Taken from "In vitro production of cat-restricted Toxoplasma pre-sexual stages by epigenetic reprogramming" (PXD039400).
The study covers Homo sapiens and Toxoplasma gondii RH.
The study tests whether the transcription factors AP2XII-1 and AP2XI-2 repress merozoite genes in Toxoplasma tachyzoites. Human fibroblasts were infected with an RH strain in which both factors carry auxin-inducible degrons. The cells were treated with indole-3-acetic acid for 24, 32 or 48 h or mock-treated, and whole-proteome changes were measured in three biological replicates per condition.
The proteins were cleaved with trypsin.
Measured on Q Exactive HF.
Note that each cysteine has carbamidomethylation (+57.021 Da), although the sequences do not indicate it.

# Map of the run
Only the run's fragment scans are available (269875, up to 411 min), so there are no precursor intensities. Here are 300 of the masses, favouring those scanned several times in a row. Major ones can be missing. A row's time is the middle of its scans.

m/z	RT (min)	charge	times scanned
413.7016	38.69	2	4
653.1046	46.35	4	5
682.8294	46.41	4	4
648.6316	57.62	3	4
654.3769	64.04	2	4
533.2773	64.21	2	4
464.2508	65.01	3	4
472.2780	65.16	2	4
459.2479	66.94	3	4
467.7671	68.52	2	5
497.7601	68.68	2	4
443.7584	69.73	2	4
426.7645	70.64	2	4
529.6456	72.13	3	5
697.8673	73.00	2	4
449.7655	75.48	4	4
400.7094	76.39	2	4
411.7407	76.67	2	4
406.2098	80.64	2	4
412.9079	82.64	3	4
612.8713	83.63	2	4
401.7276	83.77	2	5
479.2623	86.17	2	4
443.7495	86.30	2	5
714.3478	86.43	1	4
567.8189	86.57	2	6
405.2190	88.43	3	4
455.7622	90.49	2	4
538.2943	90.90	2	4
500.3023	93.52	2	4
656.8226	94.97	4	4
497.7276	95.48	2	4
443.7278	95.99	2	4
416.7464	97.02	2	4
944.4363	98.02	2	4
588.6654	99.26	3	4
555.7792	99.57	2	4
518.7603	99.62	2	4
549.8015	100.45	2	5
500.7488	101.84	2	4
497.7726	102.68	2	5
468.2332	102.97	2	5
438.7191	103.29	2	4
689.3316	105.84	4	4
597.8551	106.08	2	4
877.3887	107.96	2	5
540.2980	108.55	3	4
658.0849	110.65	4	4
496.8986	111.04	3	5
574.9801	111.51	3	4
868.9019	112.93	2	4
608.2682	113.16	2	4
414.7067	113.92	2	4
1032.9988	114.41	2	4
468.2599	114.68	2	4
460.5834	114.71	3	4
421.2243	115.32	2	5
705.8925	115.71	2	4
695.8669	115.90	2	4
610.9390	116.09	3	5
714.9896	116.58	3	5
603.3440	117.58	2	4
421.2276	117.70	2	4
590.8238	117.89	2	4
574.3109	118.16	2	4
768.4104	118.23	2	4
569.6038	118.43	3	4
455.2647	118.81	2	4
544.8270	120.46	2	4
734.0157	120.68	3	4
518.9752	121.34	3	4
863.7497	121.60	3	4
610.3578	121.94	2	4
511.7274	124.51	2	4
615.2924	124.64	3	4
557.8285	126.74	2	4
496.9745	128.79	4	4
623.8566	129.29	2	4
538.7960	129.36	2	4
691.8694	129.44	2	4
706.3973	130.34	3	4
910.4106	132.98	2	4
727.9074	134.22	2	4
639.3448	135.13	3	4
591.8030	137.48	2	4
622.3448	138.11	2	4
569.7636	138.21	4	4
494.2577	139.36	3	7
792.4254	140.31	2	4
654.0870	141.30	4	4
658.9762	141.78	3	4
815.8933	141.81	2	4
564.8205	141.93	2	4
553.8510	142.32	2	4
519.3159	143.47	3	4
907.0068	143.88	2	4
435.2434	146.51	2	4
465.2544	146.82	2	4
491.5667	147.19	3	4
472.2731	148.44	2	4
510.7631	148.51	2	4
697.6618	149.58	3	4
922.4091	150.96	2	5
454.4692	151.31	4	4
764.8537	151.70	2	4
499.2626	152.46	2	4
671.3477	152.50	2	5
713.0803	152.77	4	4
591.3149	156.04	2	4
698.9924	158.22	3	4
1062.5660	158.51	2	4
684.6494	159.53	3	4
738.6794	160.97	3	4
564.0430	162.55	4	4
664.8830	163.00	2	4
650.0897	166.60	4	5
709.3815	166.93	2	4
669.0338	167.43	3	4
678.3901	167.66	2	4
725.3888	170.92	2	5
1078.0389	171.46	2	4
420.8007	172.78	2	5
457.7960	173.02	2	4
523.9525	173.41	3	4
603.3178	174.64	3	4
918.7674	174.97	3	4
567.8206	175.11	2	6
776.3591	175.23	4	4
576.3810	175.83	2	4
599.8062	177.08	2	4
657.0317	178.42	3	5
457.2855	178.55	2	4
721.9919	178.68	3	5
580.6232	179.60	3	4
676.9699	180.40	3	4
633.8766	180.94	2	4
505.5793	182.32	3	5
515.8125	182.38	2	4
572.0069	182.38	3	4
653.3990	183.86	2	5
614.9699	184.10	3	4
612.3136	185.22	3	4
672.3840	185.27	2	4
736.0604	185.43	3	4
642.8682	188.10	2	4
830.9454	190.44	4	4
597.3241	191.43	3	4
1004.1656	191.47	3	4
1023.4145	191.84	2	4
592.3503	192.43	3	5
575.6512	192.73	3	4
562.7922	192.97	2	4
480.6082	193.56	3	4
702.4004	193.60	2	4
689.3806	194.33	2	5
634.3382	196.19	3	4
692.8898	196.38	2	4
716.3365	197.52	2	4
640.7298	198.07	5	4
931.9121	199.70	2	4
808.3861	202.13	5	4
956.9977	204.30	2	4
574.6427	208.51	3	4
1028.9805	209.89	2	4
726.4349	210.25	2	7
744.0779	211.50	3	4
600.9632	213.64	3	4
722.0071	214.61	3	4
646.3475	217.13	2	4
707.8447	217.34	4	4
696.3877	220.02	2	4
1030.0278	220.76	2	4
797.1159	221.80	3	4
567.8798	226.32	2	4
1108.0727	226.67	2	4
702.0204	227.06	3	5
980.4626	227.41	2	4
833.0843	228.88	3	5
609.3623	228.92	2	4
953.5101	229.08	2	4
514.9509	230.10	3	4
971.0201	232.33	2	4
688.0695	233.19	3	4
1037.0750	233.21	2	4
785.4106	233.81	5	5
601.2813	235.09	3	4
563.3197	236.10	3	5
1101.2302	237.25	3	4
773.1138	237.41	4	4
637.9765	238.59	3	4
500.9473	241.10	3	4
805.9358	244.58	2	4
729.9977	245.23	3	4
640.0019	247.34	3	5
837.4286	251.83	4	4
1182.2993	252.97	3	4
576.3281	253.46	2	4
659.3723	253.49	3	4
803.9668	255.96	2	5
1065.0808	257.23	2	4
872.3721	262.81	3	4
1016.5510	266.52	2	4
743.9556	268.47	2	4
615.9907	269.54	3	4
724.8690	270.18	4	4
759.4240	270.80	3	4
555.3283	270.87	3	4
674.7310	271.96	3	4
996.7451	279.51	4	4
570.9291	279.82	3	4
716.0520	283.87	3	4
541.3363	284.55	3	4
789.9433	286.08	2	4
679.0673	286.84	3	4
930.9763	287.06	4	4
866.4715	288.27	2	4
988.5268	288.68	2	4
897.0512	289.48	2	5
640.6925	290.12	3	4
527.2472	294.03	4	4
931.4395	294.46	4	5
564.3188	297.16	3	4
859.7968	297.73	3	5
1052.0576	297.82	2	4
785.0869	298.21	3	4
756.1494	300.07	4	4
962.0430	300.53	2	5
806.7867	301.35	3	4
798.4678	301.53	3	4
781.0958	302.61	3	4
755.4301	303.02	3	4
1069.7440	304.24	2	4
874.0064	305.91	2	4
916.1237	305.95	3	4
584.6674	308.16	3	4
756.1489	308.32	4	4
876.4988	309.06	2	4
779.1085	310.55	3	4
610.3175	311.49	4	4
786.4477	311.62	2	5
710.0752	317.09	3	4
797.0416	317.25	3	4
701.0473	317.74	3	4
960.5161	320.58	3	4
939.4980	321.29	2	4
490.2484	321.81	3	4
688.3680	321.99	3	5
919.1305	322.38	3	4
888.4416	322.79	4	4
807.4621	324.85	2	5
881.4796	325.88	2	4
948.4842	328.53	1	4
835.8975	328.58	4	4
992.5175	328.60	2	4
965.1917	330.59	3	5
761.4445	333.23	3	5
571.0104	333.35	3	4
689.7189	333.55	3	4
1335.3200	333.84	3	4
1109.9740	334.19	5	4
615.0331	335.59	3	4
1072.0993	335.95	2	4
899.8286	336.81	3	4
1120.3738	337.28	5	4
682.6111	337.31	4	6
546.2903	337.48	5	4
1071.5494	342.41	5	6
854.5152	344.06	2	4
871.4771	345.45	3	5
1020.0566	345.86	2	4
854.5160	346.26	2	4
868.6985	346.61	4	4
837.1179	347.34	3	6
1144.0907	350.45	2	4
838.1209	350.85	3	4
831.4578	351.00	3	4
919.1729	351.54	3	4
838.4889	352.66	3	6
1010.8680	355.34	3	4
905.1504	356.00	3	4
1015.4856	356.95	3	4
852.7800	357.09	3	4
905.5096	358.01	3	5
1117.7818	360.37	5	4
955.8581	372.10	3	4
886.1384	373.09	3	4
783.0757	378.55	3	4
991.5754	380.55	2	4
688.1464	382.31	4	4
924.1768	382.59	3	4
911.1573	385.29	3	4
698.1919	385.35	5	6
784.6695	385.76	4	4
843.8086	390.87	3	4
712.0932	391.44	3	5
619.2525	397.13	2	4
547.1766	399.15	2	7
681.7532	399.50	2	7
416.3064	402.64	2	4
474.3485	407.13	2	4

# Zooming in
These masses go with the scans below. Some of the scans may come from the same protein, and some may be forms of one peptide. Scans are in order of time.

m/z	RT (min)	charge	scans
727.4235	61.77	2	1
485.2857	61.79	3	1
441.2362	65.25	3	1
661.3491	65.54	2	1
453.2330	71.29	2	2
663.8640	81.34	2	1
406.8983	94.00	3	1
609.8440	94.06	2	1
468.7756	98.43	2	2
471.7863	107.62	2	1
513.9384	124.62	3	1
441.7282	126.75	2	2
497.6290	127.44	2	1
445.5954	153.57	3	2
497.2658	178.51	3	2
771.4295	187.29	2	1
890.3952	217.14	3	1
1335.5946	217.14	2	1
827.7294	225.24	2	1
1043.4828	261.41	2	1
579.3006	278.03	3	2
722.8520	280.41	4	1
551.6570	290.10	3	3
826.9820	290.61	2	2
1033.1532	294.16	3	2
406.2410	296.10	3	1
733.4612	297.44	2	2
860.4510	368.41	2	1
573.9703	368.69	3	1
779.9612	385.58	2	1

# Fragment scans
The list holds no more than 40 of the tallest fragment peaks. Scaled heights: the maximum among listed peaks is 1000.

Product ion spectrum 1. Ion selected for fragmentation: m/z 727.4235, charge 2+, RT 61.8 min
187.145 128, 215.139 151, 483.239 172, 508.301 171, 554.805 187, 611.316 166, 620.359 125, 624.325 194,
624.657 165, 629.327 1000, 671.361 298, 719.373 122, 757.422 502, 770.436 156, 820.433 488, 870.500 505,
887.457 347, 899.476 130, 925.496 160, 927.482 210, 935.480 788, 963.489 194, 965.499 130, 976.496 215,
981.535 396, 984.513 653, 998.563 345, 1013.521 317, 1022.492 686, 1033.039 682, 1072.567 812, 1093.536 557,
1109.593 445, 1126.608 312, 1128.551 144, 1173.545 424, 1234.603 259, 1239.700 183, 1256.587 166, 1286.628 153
Candidate: TLLQQIKPANAEK - 99%
From: Rhoptry neck protein RON3 (BN1205_064400, V4YW47, Toxoplasma gondii)
Peak assignments:
mz,ion
187.145,a2+
215.139,b2+
554.805,y10-H2O++
611.316,y6-H2O+
620.359,y11++
629.327,y6+
757.422,y7+
870.500,y8+
981.535,y9-NH3+
998.563,y9+
1109.593,y10-NH3+
1126.608,y10+
1239.700,y11+

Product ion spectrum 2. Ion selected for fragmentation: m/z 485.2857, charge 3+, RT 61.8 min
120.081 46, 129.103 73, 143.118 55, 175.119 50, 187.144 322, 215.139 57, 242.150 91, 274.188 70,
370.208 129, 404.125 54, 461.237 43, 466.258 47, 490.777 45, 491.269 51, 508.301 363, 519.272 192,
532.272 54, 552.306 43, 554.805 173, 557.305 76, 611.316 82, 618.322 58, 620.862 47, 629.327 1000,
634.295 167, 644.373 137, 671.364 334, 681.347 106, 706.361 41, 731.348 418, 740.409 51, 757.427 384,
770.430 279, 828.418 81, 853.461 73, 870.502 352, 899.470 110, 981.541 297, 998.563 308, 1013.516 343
The same neutral mass as scan 1, at another charge and at about the same time. The peaks in common include scan 1's b2+, y6+, y7+, y8+ and y9+.
Candidate: TLLQQIKPANAEK - 99%
From: Rhoptry neck protein RON3 (BN1205_064400, V4YW47, Toxoplasma gondii)
Peak assignments:
mz,ion
129.103,y1-H2O+
187.144,a2+
215.139,b2+
242.150,int. LQ
370.208,y7-H2O++
461.237,y4+
490.777,y9-H2O++
491.269,y9-NH3++
532.272,y5+
554.805,y10-H2O++
611.316,y6-H2O+
629.327,y6+
757.427,y7+
870.502,y8+
981.541,y9-NH3+
998.563,y9+

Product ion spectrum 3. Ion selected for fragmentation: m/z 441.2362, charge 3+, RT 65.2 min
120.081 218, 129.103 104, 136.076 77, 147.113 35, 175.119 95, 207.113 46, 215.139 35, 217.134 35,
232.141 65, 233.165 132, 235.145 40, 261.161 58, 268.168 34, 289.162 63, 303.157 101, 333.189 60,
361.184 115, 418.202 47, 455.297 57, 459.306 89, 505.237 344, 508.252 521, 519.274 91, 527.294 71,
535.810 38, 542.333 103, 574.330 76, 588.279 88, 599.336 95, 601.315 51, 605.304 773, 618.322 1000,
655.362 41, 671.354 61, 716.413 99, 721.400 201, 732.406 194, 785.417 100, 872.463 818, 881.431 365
Candidate: FSSKPGIPFEGR - 99%
From: Rhoptry neck protein RON3 (BN1205_064400, V4YW47, Toxoplasma gondii)
Peak assignments:
mz,ion
120.081,Imm-F
175.119,y1+
207.113,a2+
232.141,y2+
268.168,int. PGI
303.157,y5++
361.184,y3+
508.252,y4+
588.279,y5-NH3+
605.304,y5+
872.463,y8+

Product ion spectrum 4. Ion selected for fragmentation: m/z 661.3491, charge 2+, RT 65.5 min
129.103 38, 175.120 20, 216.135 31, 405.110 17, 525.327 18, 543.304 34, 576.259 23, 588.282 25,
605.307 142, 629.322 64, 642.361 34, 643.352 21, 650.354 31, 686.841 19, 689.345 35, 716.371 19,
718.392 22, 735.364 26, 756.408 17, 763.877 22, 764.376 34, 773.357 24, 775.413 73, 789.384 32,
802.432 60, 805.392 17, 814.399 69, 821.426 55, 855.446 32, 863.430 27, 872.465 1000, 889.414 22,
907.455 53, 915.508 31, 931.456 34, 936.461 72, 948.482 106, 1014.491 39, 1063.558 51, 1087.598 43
The same neutral mass as scan 3, at another charge and at about the same time. Recurring here: scan 3's y1+, y5+ and y8+.
Candidate: FSSKPGIPFEGR - 99%
From: Rhoptry neck protein RON3 (BN1205_064400, V4YW47, Toxoplasma gondii)
Peak assignments:
mz,ion
175.120,y1+
216.135,int. SK
588.282,y5-NH3+
605.307,y5+
718.392,y6+
775.413,y7+
855.446,y8-NH3+
872.465,y8+
1087.598,y10+

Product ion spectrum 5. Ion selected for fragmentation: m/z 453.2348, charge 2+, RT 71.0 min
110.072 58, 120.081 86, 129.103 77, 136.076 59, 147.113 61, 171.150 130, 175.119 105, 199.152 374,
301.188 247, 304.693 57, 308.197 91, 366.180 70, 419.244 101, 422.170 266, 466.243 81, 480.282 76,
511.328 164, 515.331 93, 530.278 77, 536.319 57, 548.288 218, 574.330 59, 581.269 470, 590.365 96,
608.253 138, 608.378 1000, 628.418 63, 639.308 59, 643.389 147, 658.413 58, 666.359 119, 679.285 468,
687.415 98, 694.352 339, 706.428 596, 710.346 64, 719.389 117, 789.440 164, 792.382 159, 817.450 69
Candidate: LLAWCDK - 90%
From: Rhoptry neck protein RON3 (BN1205_064400, V4YW47, Toxoplasma gondii)
Peak assignments:
mz,ion
129.103,y1-H2O+
147.113,y1+
422.170,y3+
608.253,y4+
679.285,y5+
792.382,y6+

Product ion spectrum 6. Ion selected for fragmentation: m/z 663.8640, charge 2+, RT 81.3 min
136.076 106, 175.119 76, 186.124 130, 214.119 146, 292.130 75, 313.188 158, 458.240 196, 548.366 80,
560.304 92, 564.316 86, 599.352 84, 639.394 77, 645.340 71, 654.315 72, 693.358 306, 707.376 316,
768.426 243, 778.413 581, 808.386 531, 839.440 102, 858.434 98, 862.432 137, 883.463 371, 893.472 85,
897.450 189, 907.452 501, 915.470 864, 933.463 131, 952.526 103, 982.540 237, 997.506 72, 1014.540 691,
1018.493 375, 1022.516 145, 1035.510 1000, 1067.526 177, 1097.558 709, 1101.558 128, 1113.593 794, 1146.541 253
Candidate: NVVVHAFENGLK - 99%
From: Rhoptry neck protein RON3 (BN1205_064400, V4YW47, Toxoplasma gondii)
Peak assignments:
mz,ion
186.124,a2+
214.119,b2+
313.188,b3+
458.240,y8++
560.304,y5+
707.376,y6+
778.413,y7+
897.450,y8-H2O+
915.470,y8+
997.506,y9-NH3+
1014.540,y9+
1067.526,b10+
Apparently also in the isolation window: YQQVDEEFLR/2 at m/z 663.82, with y1+ 175.119, b2+ 292.130, y4+ 564.316, y5+ 693.358, y6+ 808.386, y7+ 907.452, y8+ 1035.510

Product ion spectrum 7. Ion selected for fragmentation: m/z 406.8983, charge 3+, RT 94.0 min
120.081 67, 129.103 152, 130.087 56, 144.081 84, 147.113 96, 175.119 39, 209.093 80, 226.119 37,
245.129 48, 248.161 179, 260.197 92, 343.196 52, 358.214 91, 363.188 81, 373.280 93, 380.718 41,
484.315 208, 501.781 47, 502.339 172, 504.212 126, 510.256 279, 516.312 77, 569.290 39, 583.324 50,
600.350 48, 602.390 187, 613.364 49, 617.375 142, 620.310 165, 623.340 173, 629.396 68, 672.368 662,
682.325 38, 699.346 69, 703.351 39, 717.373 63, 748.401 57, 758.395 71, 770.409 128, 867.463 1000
Candidate: MKEDLTQLIK - 99%
From: Rhoptry neck protein RON3 (BN1205_064400, V4YW47, Toxoplasma gondii)
Peak assignments:
mz,ion
129.103,y1-H2O+
130.087,y1-NH3+
147.113,y1+
260.197,y2+
373.280,y3+
484.315,y4-NH3+
504.212,b4+
602.390,y5+

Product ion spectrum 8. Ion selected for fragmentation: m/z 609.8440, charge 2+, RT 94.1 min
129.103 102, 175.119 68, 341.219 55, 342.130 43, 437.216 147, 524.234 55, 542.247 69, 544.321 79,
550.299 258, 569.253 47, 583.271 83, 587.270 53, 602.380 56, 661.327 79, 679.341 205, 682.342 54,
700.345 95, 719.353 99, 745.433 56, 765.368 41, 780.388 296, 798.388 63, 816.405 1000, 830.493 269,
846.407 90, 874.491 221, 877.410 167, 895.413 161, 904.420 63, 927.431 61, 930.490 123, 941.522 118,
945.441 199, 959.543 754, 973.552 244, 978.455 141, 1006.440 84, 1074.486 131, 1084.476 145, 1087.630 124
Candidate: MKEDLTQLIK - 99%
From: Rhoptry neck protein RON3 (BN1205_064400, V4YW47, Toxoplasma gondii)
Peak assignments:
mz,ion
129.103,y1-H2O+
544.321,y9++
602.380,y5+
700.345,b6-H2O+
830.493,y7+
846.407,b7+
941.522,y8-H2O+
959.543,y8+
1087.630,y9+

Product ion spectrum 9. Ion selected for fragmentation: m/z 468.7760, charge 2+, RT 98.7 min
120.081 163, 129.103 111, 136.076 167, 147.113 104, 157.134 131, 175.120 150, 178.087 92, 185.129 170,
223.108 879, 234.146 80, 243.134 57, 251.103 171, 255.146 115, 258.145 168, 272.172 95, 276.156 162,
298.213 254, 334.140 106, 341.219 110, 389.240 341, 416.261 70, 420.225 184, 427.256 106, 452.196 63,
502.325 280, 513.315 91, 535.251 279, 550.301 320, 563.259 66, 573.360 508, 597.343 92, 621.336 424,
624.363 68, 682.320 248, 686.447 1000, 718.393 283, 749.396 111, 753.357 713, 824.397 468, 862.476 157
Candidate: SYLAIIEK - 99%
From: Rhoptry neck protein RON3 (BN1205_064400, V4YW47, Toxoplasma gondii)
Peak assignments:
mz,ion
129.103,y1-H2O+
136.076,Imm-Y
147.113,y1+
157.134,int. LA-CO
185.129,int. LA
223.108,a2+
243.134,int. IE
251.103,b2+
258.145,y2-H2O+
276.156,y2+
298.213,int. LAI
389.240,y3+
427.256,int. AIIE
502.325,y4+
573.360,y5+
686.447,y6+

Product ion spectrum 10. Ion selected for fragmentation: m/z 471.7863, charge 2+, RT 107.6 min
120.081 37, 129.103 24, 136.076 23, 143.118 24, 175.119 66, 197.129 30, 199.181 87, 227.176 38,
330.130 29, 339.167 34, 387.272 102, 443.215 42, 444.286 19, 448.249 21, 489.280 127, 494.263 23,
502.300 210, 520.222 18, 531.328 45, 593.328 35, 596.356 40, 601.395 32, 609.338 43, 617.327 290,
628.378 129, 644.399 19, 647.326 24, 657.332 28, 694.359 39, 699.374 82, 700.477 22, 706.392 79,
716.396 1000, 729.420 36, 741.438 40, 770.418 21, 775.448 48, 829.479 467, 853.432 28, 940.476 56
Candidate: ILVDDLVR - 99%
From: Rhoptry neck protein RON3 (BN1205_064400, V4YW47, Toxoplasma gondii)
Peak assignments:
mz,ion
175.119,y1+
199.181,a2+
227.176,b2+
330.130,int. VDD
387.272,y3+
443.215,int. LVDD
502.300,y4+
617.327,y5+
699.374,y6-NH3+
716.396,y6+
829.479,y7+

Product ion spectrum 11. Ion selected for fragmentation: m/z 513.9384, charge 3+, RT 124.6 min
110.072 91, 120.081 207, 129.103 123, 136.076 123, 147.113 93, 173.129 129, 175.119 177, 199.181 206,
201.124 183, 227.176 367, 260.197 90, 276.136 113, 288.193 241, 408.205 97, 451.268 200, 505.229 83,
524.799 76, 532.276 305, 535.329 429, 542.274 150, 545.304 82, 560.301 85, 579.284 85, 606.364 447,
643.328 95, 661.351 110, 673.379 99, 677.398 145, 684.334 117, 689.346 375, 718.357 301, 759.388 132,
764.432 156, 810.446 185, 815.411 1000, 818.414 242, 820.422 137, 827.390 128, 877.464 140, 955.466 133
Candidate: LAHGYFSSAAGFALK - 99%
From: Rhoptry neck protein RON3 (BN1205_064400, V4YW47, Toxoplasma gondii)
Peak assignments:
mz,ion
110.072,Imm-H
120.081,Imm-F
129.103,y1-H2O+
136.076,Imm-Y
147.113,y1+
260.197,y2+
276.136,int. AGF
535.329,y5+
542.274,b5+
606.364,y6+
661.351,a6+
677.398,y7+
689.346,b6+
764.432,y8+

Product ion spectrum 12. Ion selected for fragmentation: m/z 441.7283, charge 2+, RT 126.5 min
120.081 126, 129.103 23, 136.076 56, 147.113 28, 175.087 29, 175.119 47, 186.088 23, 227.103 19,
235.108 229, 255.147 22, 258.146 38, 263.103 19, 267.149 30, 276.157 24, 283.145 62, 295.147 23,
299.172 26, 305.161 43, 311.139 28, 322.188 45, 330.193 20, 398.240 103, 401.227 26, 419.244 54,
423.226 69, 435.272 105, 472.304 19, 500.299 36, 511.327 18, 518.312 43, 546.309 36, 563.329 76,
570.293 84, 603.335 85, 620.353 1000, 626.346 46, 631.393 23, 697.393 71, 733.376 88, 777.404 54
Candidate: DFGQLFR - 99%
From: Rhoptry neck protein RON3 (BN1205_064400, V4YW47, Toxoplasma gondii)
Peak assignments:
mz,ion
120.081,Imm-F
175.119,y1+
186.088,int. GQ
235.108,a2+
263.103,b2+
299.172,int. GQL
305.161,y2-NH3+
322.188,y2+
435.272,y3+
546.309,y4-NH3+
563.329,y4+
620.353,y5+

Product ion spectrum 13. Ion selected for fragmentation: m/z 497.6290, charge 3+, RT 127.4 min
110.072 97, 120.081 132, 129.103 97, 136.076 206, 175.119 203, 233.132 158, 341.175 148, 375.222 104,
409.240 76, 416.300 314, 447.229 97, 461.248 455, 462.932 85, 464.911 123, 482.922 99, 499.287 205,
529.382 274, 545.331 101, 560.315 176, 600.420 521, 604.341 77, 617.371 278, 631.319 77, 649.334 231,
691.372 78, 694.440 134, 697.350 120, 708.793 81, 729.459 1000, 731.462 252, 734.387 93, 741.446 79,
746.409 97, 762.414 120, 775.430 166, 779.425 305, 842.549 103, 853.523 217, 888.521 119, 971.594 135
Candidate: APHTLELEAILKR - 99%
From: Rhoptry neck protein RON3 (BN1205_064400, V4YW47, Toxoplasma gondii)
Peak assignments:
mz,ion
110.072,Imm-H
175.119,y1+
416.300,y3+
529.382,y4+
600.420,y5+
631.319,b6-H2O+
649.334,b6+
729.459,y6+
762.414,b7+
842.549,y7+
971.594,y8+

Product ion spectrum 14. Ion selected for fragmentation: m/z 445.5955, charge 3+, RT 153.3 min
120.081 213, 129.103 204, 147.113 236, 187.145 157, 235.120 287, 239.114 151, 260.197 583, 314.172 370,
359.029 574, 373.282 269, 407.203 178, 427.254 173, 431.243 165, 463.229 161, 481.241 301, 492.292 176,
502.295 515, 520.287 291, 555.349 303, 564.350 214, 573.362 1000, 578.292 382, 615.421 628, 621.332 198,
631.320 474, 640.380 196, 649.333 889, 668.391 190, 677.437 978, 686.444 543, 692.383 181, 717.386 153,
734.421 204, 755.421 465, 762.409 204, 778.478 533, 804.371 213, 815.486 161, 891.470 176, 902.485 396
Relative to scan 13, this peptide measures about 156.10 Da lighter. The peaks in common include that scan's b6+ and b7+. Moved by the same mass: that scan's y3+ to 260.197 (y2+ here), y4+ to 373.282 (y3+ here), y6+ to 573.362 (y5+ here), y7+ to 686.444 (y6+ here), y8+ to 815.486 (y7+ here).
Candidate: APHTLELEAILK - 99%
From: Rhoptry neck protein RON3 (BN1205_064400, V4YW47, Toxoplasma gondii)
Peak assignments:
mz,ion
129.103,y1-H2O+
147.113,y1+
187.145,y3++
260.197,y2+
314.172,int. LEA
373.282,y3+
407.203,b4+
427.254,int. LEAI
481.241,int. HTLE
492.292,a5+
520.287,b5+
555.349,y5-H2O+
573.362,y5+
578.292,int. PHTLE
621.332,a6+
631.320,b6-H2O+
649.333,b6+
686.444,y6+
734.421,a7+
762.409,b7+
815.486,y7+
891.470,b8+
Apparently also in the isolation window: VGEFFSHVVWK/3 at m/z 445.57, with y5+ 668.391, y6+ 755.421, b7+ 804.371, y7+ 902.485

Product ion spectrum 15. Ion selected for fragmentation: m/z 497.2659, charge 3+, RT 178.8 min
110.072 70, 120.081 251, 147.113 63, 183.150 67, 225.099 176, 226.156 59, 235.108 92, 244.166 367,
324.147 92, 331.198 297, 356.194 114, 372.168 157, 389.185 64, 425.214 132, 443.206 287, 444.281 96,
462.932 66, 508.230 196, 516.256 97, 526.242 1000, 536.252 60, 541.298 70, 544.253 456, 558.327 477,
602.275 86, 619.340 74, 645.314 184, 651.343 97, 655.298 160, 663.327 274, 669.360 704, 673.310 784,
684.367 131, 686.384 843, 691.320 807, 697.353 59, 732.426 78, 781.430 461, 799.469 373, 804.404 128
Candidate: HSFATFLQNLSPK - 99%
From: Rhoptry neck protein RON3 (BN1205_064400, V4YW47, Toxoplasma gondii)
Peak assignments:
mz,ion
110.072,Imm-H
120.081,Imm-F
147.113,y1+
225.099,b2+
226.156,y2-H2O+
235.108,int. SF
244.166,y2+
331.198,y3+
356.194,int. LQN
372.168,b3+
443.206,b4+
444.281,y4+
516.256,a5+
526.242,b5-H2O+
541.298,y5-NH3+
544.253,b5+
558.327,y5+
663.327,a6+
669.360,y6-NH3+
673.310,b6-H2O+
686.384,y6+
691.320,b6+
799.469,y7+
804.404,b7+

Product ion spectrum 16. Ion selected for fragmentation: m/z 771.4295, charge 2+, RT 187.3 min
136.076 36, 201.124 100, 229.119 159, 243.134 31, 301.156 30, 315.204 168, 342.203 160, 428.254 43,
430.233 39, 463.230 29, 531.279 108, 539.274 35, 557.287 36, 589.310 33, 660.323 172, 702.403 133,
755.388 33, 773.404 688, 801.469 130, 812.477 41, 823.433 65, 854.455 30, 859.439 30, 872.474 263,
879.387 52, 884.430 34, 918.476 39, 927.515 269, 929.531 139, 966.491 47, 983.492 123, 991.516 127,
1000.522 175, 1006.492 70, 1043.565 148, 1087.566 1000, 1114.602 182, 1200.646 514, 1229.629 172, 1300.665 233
Candidate: DLLLSQVIETDPAK - 99%
From: Rhoptry neck protein RON3 (BN1205_064400, V4YW47, Toxoplasma gondii)
Peak assignments:
mz,ion
201.124,a2+
229.119,b2+
243.134,int. IE
315.204,y3+
342.203,b3+
428.254,int. LSQV
430.233,y4+
531.279,y5+
660.323,y6+
755.388,y7-H2O+
773.404,y7+
872.474,y8+
1087.566,y10+
1200.646,y11+

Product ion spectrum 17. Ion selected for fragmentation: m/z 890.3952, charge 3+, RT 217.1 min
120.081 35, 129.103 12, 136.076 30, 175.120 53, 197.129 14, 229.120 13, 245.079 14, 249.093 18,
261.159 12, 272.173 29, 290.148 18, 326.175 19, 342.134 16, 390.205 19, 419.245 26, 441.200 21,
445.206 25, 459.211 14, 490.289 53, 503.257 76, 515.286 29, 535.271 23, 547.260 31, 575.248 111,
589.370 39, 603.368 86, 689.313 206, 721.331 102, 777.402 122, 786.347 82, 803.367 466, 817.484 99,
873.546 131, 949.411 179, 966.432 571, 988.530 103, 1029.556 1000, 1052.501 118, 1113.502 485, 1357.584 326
Candidate: QTTNFFTETELDEFYNGENVDR - 90%
From: Rhoptry neck protein RON3 (BN1205_064400, V4YW47, Toxoplasma gondii)
Peak assignments:
mz,ion
120.081,Imm-F
136.076,Imm-Y
175.120,y1+
229.120,int. LD
245.079,int. DE
290.148,y2+
445.206,b4+
459.211,int. TELD
503.257,y4+
575.248,b5-NH3+
721.331,b6-H2O+
786.347,y7-NH3+
803.367,y7+
949.411,y8-NH3+
966.432,y8+
1113.502,y9+

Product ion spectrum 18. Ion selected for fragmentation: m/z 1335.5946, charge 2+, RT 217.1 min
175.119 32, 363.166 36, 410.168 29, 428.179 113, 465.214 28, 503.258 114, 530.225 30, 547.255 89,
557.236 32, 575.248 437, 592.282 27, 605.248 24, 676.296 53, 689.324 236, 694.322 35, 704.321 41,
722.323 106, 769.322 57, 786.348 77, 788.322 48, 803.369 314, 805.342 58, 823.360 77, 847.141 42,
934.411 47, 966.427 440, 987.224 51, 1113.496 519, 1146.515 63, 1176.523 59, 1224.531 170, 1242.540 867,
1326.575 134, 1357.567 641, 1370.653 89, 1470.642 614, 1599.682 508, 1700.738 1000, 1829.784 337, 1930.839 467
Candidate: QTTNFFTETELDEFYNGENVDR at M+1 - 98%
From: Rhoptry neck protein RON3 (BN1205_064400, V4YW47, Toxoplasma gondii)
Peak assignments:
mz,ion
175.119,y1+
363.166,int. TNF
428.179,b4-NH3+
503.258,y4+
575.248,b5-NH3+
689.324,y6+
722.323,b6-NH3+
786.348,y7-NH3+
803.369,y7+
823.360,b7-NH3+
966.427,y8+
1113.496,y9+
1224.531,y10-H2O+
1242.540,y10+
1326.575,precursor-NH3++
1357.567,y11+
1470.642,y12+
1599.682,y13+
1700.738,y14+
1829.784,y15+
1930.839,y16+

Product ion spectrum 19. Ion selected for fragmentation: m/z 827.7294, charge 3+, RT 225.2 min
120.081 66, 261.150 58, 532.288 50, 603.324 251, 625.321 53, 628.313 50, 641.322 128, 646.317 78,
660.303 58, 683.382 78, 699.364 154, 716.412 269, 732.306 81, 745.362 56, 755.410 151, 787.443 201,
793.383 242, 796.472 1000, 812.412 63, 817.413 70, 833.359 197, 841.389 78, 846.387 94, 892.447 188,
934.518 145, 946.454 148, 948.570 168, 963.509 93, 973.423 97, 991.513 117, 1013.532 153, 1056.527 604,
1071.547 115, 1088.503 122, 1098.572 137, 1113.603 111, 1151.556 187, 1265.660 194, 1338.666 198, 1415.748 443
Candidate: GVSGMVEWELNQGCFAIAQQTR - 90%
From: Rhoptry neck protein RON3 (BN1205_064400, V4YW47, Toxoplasma gondii)
Peak assignments:
mz,ion
120.081,Imm-F
532.288,y4+
603.324,y5+
660.303,b7+
716.412,y6+
745.362,y13-NH3++
787.443,y7+
846.387,b8+
934.518,y8+
1088.503,b10+
1151.556,y10+

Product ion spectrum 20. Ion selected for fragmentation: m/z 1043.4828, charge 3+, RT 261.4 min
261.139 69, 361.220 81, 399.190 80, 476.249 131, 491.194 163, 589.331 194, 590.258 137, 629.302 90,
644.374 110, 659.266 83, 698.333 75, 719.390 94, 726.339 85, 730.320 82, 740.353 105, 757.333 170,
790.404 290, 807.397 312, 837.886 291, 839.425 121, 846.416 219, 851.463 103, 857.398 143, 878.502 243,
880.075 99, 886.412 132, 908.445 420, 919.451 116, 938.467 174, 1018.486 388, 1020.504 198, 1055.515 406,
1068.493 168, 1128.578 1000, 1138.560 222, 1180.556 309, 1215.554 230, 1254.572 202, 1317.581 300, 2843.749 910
Candidate: AANAPTEAMEVVLGNNTQDM[+15.9949]FTW[+31.9898]IDSVR - 40%
From: Rhoptry neck protein RON3 (BN1205_064400, V4YW47, Toxoplasma gondii), if the peptide is right
Peak assignments:
mz,ion
361.220,y3+
399.190,int. APTE
476.249,y4+
589.331,y5+
726.339,b8+
807.397,y6+
857.398,b9+
908.445,y7+
1055.515,y8+
1138.560,y9-CH4SO+
1317.581,y10+

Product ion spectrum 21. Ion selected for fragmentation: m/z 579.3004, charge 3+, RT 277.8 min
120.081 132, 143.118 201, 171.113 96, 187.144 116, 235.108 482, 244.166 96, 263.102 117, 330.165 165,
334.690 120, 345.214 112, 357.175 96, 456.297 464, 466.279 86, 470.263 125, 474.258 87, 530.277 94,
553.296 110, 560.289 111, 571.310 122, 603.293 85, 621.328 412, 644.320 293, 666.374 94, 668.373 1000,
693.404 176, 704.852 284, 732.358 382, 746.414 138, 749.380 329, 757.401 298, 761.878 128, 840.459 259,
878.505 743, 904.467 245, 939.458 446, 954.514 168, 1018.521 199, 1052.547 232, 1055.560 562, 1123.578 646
Candidate: DFIGLATNFLNHM[+15.9949]VK - 99%
From: Rhoptry neck protein RON3 (BN1205_064400, V4YW47, Toxoplasma gondii)
Peak assignments:
mz,ion
120.081,Imm-F
235.108,a2+
263.102,b2+
466.279,y4-CH4SO+
530.277,y4+
560.289,y9++
644.320,y5+
693.404,y6-CH4SO+
757.401,y6+
904.467,y7+
954.514,y8-CH4SO+
1018.521,y8+
1055.560,y9-CH4SO+

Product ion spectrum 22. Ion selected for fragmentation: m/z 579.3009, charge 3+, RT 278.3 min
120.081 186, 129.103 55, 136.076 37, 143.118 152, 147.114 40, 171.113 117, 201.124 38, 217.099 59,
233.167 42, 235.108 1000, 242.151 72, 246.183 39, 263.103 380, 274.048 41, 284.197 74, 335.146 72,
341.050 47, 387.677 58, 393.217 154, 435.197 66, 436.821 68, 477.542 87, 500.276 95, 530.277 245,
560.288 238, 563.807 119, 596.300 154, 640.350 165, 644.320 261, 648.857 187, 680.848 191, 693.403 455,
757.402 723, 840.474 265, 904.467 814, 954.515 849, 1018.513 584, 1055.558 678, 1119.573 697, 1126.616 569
Same precursor as scan 21. The peaks in common include scan 21's b2+, y4+, y5+, y6+, y7+, y8+ and y9++.
Candidate: DFIGLATNFLNHM[+15.9949]VK - 99%
From: Rhoptry neck protein RON3 (BN1205_064400, V4YW47, Toxoplasma gondii)
Peak assignments:
mz,ion
120.081,Imm-F
129.103,y1-H2O+
143.118,int. IG-CO
147.114,y1+
171.113,int. IG
235.108,a2+
242.151,int. GLA
246.183,y2+
263.103,b2+
284.197,int. IGL
393.217,y3+
530.277,y4+
560.288,y9++
644.320,y5+
648.857,y12-CH4SO++
680.848,y12++
693.403,y6-CH4SO+
757.402,y6+
840.474,y7-CH4SO+
904.467,y7+
954.515,y8-CH4SO+
1018.513,y8+
1055.558,y9-CH4SO+
1119.573,y9+

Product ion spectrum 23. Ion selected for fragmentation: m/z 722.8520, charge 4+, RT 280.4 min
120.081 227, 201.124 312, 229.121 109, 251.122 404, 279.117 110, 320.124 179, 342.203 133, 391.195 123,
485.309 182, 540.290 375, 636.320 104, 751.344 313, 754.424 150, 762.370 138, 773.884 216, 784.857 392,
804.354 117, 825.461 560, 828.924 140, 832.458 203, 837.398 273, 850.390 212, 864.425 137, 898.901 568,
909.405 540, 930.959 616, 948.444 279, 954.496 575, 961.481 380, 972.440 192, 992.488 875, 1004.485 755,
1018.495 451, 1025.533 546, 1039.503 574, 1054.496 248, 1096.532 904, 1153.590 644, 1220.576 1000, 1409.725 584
Candidate: MFFDGVLAFADQHQQQAEATLHLDR - 99%
From: Rhoptry neck protein RON3 (BN1205_064400, V4YW47, Toxoplasma gondii)
Peak assignments:
mz,ion
120.081,Imm-F
201.124,int. LD-CO
229.121,int. LD
251.122,a2+
279.117,b2+
320.124,int. FDG
540.290,y4+
754.424,y6+
773.884,y13++
804.354,b14++
825.461,y7+
828.924,y14-H2O++
930.959,y16++
954.496,y8+
1004.485,y17++
1025.533,y9+
1096.532,y19++
1153.590,y10+
1409.725,y12+

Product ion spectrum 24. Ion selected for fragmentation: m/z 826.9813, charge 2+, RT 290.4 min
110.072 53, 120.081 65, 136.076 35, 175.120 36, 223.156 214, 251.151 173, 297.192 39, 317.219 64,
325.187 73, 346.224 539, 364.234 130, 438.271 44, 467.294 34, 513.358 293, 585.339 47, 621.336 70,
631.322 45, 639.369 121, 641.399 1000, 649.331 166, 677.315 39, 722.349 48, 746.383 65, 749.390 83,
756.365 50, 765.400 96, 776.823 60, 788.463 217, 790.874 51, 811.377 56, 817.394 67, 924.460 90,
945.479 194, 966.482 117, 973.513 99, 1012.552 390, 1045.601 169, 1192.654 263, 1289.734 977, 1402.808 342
Candidate: HILPFGSLFPGGILGK - 90%
From: Rhoptry neck protein RON3 (BN1205_064400, V4YW47, Toxoplasma gondii)
Peak assignments:
mz,ion
110.072,Imm-H
120.081,Imm-F
223.156,a2+
251.151,b2+
317.219,y3+
325.187,int. PGGI
346.224,b3-H2O+
364.234,b3+
438.271,int. PGGIL
641.399,y7+
649.331,int. PFGSLF
788.463,y8+
1012.552,b9+
1045.601,y11+
1192.654,y12+
1289.734,y13+
1402.808,y14+

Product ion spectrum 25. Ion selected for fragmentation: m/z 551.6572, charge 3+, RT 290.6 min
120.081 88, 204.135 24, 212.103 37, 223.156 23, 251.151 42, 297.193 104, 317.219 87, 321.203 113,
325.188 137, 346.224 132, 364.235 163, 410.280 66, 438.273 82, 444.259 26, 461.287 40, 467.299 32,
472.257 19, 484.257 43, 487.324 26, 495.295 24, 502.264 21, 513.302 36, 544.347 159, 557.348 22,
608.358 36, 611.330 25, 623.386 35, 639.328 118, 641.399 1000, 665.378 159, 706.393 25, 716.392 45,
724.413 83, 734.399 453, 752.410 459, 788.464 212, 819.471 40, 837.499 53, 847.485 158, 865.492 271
The same neutral mass as scan 24, in a different charge state and at about the same time. The peaks in common include that scan's b2+, b3+, y3+, y7+ and y8+.
Candidate: HILPFGSLFPGGILGK - 99%
From: Rhoptry neck protein RON3 (BN1205_064400, V4YW47, Toxoplasma gondii)
Peak assignments:
mz,ion
120.081,Imm-F
204.135,y2+
212.103,int. PGG
223.156,a2+
251.151,b2+
317.219,y3+
321.203,y7++
325.188,int. PGGI
346.224,b3-H2O+
364.235,b3+
438.273,int. PGGIL
461.287,b4+
487.324,y5+
495.295,int. PGGILG
502.264,int. PFGSL
544.347,y6+
608.358,b5+
641.399,y7+
665.378,b6+
724.413,a7+
734.399,b7-H2O+
752.410,b7+
788.464,y8+
837.499,a8+
847.485,b8-H2O+
865.492,b8+

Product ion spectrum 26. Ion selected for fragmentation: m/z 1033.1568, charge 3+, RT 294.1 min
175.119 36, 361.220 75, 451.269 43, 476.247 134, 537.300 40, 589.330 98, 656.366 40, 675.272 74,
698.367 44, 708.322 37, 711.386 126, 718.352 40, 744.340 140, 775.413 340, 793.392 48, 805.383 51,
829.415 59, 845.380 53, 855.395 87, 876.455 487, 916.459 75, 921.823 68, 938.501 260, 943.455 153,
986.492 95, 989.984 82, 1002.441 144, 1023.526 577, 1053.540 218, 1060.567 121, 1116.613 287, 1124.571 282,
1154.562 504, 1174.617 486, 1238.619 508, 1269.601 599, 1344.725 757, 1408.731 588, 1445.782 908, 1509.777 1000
Candidate: AANAPTEAM[+15.9949]EVVLGNNTQDMFTWIDSVR at M+1 - 80%
From: Rhoptry neck protein RON3 (BN1205_064400, V4YW47, Toxoplasma gondii), if the peptide is right
Peak assignments:
mz,ion
175.119,y1+
361.220,y3+
476.247,y4+
589.330,y5+
675.272,int. PTEAM[+15.9949]E
708.322,b8-H2O+
775.413,y6+
855.395,y14-NH3++
876.455,y7+
989.984,y17-NH3++
1023.526,y8+
1154.562,y9+
1269.601,y10+

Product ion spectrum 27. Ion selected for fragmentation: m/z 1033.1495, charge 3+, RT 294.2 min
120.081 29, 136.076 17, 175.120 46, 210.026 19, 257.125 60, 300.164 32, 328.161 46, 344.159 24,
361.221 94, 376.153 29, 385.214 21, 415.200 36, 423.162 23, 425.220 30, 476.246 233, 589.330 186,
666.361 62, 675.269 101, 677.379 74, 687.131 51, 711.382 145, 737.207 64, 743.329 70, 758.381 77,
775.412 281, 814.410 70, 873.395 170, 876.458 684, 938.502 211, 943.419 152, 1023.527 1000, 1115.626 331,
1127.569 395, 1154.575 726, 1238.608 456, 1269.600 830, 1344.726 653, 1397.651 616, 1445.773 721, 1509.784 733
Candidate: AANAPTEAM[+15.9949]EVVLGN[+0.9840]NTQDMFTWIDSVR - 50%; AANAPTEAM[+15.9949]EVVLGNN[+0.9840]TQDMFTWIDSVR - 25%; AANAPTEAM[+15.9949]EVVLGNNTQDMFTWIDSVR at M+1 - 15%
From: Rhoptry neck protein RON3 (BN1205_064400, V4YW47, Toxoplasma gondii)
Peak assignments under the best match:
mz,ion
120.081,Imm-F
175.120,y1+
257.125,b3+
328.161,b4+
344.159,int. NTQ
361.221,y3+
376.153,int. M[+15.9949]EV
415.200,int. WID
425.220,b5+
476.246,y4+
589.330,y5+
675.269,int. PTEAM[+15.9949]E
758.381,y6-NH3+
775.412,y6+
876.458,y7+
1023.527,y8+
1154.575,y9+
1269.600,y10+
1397.651,y11+

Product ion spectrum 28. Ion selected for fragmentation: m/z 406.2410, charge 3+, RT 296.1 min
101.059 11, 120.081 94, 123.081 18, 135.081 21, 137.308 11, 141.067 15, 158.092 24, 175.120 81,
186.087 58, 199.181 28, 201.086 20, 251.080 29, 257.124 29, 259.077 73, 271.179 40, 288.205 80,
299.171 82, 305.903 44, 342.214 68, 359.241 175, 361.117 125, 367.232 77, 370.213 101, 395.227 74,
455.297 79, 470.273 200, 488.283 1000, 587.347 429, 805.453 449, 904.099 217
Candidate: ANIIAFVEALR - 99%
From: Rhoptry neck protein RON3 (BN1205_064400, V4YW47, Toxoplasma gondii)
Peak assignments:
mz,ion
120.081,Imm-F
158.092,a2+
175.120,y1+
186.087,b2+
201.086,int. EA
271.179,a3+
288.205,y2+
299.171,b3+
342.214,y3-NH3+
359.241,y3+
395.227,b4-NH3+
470.273,y4-H2O+
488.283,y4+
587.347,y5+
805.453,y7+

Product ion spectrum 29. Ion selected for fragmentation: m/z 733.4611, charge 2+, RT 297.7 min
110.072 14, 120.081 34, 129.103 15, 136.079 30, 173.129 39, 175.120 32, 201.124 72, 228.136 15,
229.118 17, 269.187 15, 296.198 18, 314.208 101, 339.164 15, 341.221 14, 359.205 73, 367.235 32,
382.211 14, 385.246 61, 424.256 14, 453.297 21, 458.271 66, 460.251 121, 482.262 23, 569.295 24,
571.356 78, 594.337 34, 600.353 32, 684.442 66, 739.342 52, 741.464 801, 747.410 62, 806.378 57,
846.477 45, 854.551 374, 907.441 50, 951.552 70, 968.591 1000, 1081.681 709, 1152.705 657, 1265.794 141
Candidate: SLLALNLGILVSPR - 99%
From: Rhoptry neck protein RON3 (BN1205_064400, V4YW47, Toxoplasma gondii)
Peak assignments:
mz,ion
173.129,a2+
175.120,y1+
201.124,b2+
228.136,int. LN
296.198,b3-H2O+
314.208,b3+
341.221,int. LNL
359.205,y3+
367.235,b4-H2O+
385.246,b4+
458.271,y4+
571.356,y5+
684.442,y6+
741.464,y7+
854.551,y8+
968.591,y9+
1081.681,y10+
1152.705,y11+
1265.794,y12+

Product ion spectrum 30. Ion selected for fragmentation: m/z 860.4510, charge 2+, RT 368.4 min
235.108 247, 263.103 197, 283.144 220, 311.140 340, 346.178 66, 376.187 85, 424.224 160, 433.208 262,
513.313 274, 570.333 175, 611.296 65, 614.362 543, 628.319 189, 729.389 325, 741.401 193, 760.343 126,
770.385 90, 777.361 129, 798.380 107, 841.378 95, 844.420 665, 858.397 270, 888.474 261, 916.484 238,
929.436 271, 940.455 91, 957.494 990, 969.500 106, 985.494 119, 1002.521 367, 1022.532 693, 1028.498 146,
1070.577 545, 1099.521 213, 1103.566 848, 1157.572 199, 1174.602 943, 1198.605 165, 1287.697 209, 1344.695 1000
Compared with scan 21, this peptide measures about 15.99 Da lighter. The peaks in common include scan 21's b2+. Shifted by that mass: scan 21's y5+ to 628.319, y6+ to 741.401, y7+ to 888.474, y8+ to 1002.521.
Candidate: DFIGLATNFLNHMVK - 99%
From: Rhoptry neck protein RON3 (BN1205_064400, V4YW47, Toxoplasma gondii)
Peak assignments:
mz,ion
235.108,a2+
263.103,b2+
376.187,b3+
433.208,b4+
611.296,y5-NH3+
628.319,y5+
729.389,y13++
741.401,y6+
888.474,y7+
985.494,y8-NH3+
1002.521,y8+
1103.566,y9+
1157.572,y10-NH3+
1174.602,y10+
1287.697,y11+
1344.695,y12+

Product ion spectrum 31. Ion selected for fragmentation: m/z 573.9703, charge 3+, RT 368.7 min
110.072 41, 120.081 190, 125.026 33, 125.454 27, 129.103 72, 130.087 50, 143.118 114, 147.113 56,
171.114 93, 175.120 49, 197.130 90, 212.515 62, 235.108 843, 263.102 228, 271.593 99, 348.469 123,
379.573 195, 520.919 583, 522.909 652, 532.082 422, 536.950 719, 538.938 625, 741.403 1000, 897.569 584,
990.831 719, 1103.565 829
The same neutral mass as scan 30, at another charge and at about the same time. Shared peaks include that scan's b2+, y6+ and y9+.
Candidate: DFIGLATNFLNHMVK - 90%
From: Rhoptry neck protein RON3 (BN1205_064400, V4YW47, Toxoplasma gondii)
Peak assignments:
mz,ion
110.072,Imm-H
120.081,Imm-F
129.103,y1-H2O+
130.087,y1-NH3+
147.113,y1+
235.108,a2+
263.102,b2+
741.403,y6+
1103.565,y9+

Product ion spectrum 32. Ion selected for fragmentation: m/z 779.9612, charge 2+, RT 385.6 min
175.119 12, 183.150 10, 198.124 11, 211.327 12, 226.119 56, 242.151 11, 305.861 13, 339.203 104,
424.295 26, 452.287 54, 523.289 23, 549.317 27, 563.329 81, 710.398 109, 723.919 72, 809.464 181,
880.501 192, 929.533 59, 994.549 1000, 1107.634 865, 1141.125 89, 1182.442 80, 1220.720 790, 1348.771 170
Candidate: LPQLINAVFGAIFR - 99%
From: Rhoptry neck protein RON3 (BN1205_064400, V4YW47, Toxoplasma gondii)
Peak assignments:
mz,ion
175.119,y1+
183.150,a2+
198.124,int. PQ-CO
226.119,int. PQ
242.151,int. QL
339.203,b3+
424.295,a4+
452.287,b4+
563.329,y5+
710.398,y6+
809.464,y7+
880.501,y8+
994.549,y9+
1107.634,y10+
1220.720,y11+
1348.771,y12+

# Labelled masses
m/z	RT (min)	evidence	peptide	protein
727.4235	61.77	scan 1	TLLQQIKPANAEK	Rhoptry neck protein RON3 (V4YW47)
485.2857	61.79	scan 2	TLLQQIKPANAEK	Rhoptry neck protein RON3 (V4YW47)
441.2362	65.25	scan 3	FSSKPGIPFEGR	Rhoptry neck protein RON3 (V4YW47)
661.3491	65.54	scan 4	FSSKPGIPFEGR	Rhoptry neck protein RON3 (V4YW47)
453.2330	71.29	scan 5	LLAWCDK	Rhoptry neck protein RON3 (V4YW47)
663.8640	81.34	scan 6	NVVVHAFENGLK	Rhoptry neck protein RON3 (V4YW47)
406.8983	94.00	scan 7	MKEDLTQLIK	Rhoptry neck protein RON3 (V4YW47)
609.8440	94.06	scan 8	MKEDLTQLIK	Rhoptry neck protein RON3 (V4YW47)
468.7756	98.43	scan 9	SYLAIIEK	Rhoptry neck protein RON3 (V4YW47)
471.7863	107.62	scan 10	ILVDDLVR	Rhoptry neck protein RON3 (V4YW47)
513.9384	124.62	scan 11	LAHGYFSSAAGFALK	Rhoptry neck protein RON3 (V4YW47)
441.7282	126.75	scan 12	DFGQLFR	Rhoptry neck protein RON3 (V4YW47)
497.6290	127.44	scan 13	APHTLELEAILKR	Rhoptry neck protein RON3 (V4YW47)
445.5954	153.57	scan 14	APHTLELEAILK	Rhoptry neck protein RON3 (V4YW47)
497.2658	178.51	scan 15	HSFATFLQNLSPK	Rhoptry neck protein RON3 (V4YW47)
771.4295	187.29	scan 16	DLLLSQVIETDPAK	Rhoptry neck protein RON3 (V4YW47)
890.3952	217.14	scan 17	QTTNFFTETELDEFYNGENVDR	Rhoptry neck protein RON3 (V4YW47)
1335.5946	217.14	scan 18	QTTNFFTETELDEFYNGENVDR at M+1	Rhoptry neck protein RON3 (V4YW47)
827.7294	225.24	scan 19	GVSGMVEWELNQGCFAIAQQTR	Rhoptry neck protein RON3 (V4YW47)
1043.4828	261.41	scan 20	AANAPTEAMEVVLGNNTQDM[+15.9949]FTW[+31.9898]IDSVR (only a guess)	Rhoptry neck protein RON3 (V4YW47), if the peptide is right
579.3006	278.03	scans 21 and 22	DFIGLATNFLNHM[+15.9949]VK	Rhoptry neck protein RON3 (V4YW47)
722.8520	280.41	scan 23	MFFDGVLAFADQHQQQAEATLHLDR	Rhoptry neck protein RON3 (V4YW47)
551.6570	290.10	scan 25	HILPFGSLFPGGILGK	Rhoptry neck protein RON3 (V4YW47)
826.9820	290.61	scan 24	HILPFGSLFPGGILGK	Rhoptry neck protein RON3 (V4YW47)
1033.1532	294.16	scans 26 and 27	AANAPTEAM[+15.9949]EVVLGNNTQDMFTWIDSVR at M+1 (uncertain)	Rhoptry neck protein RON3 (V4YW47), if the peptide is right
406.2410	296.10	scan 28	ANIIAFVEALR	Rhoptry neck protein RON3 (V4YW47)
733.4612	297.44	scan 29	SLLALNLGILVSPR	Rhoptry neck protein RON3 (V4YW47)
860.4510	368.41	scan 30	DFIGLATNFLNHMVK	Rhoptry neck protein RON3 (V4YW47)
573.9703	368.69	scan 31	DFIGLATNFLNHMVK	Rhoptry neck protein RON3 (V4YW47)
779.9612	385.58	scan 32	LPQLINAVFGAIFR	Rhoptry neck protein RON3 (V4YW47)

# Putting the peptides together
- Scans 1, 2, 3, 4, 5, 6, 7, 8, 9, 10, 11, 12, 13, 14, 15, 16, 17, 18, 19, 21, 22, 23, 24, 25, 27, 28, 29, 30, 31 and 32: 22 peptides of Rhoptry neck protein RON3 (BN1205_064400, V4YW47, Toxoplasma gondii). These scans cover residues 184-221, 230-279, 315-328, 355-362, 413-419, 439-460, 467-473, 476-498, 541-553, 583-610, 692-719, 760-770, 840-851 and 908-945 of its 1958 residues. Scans 20 and 26 may belong here too.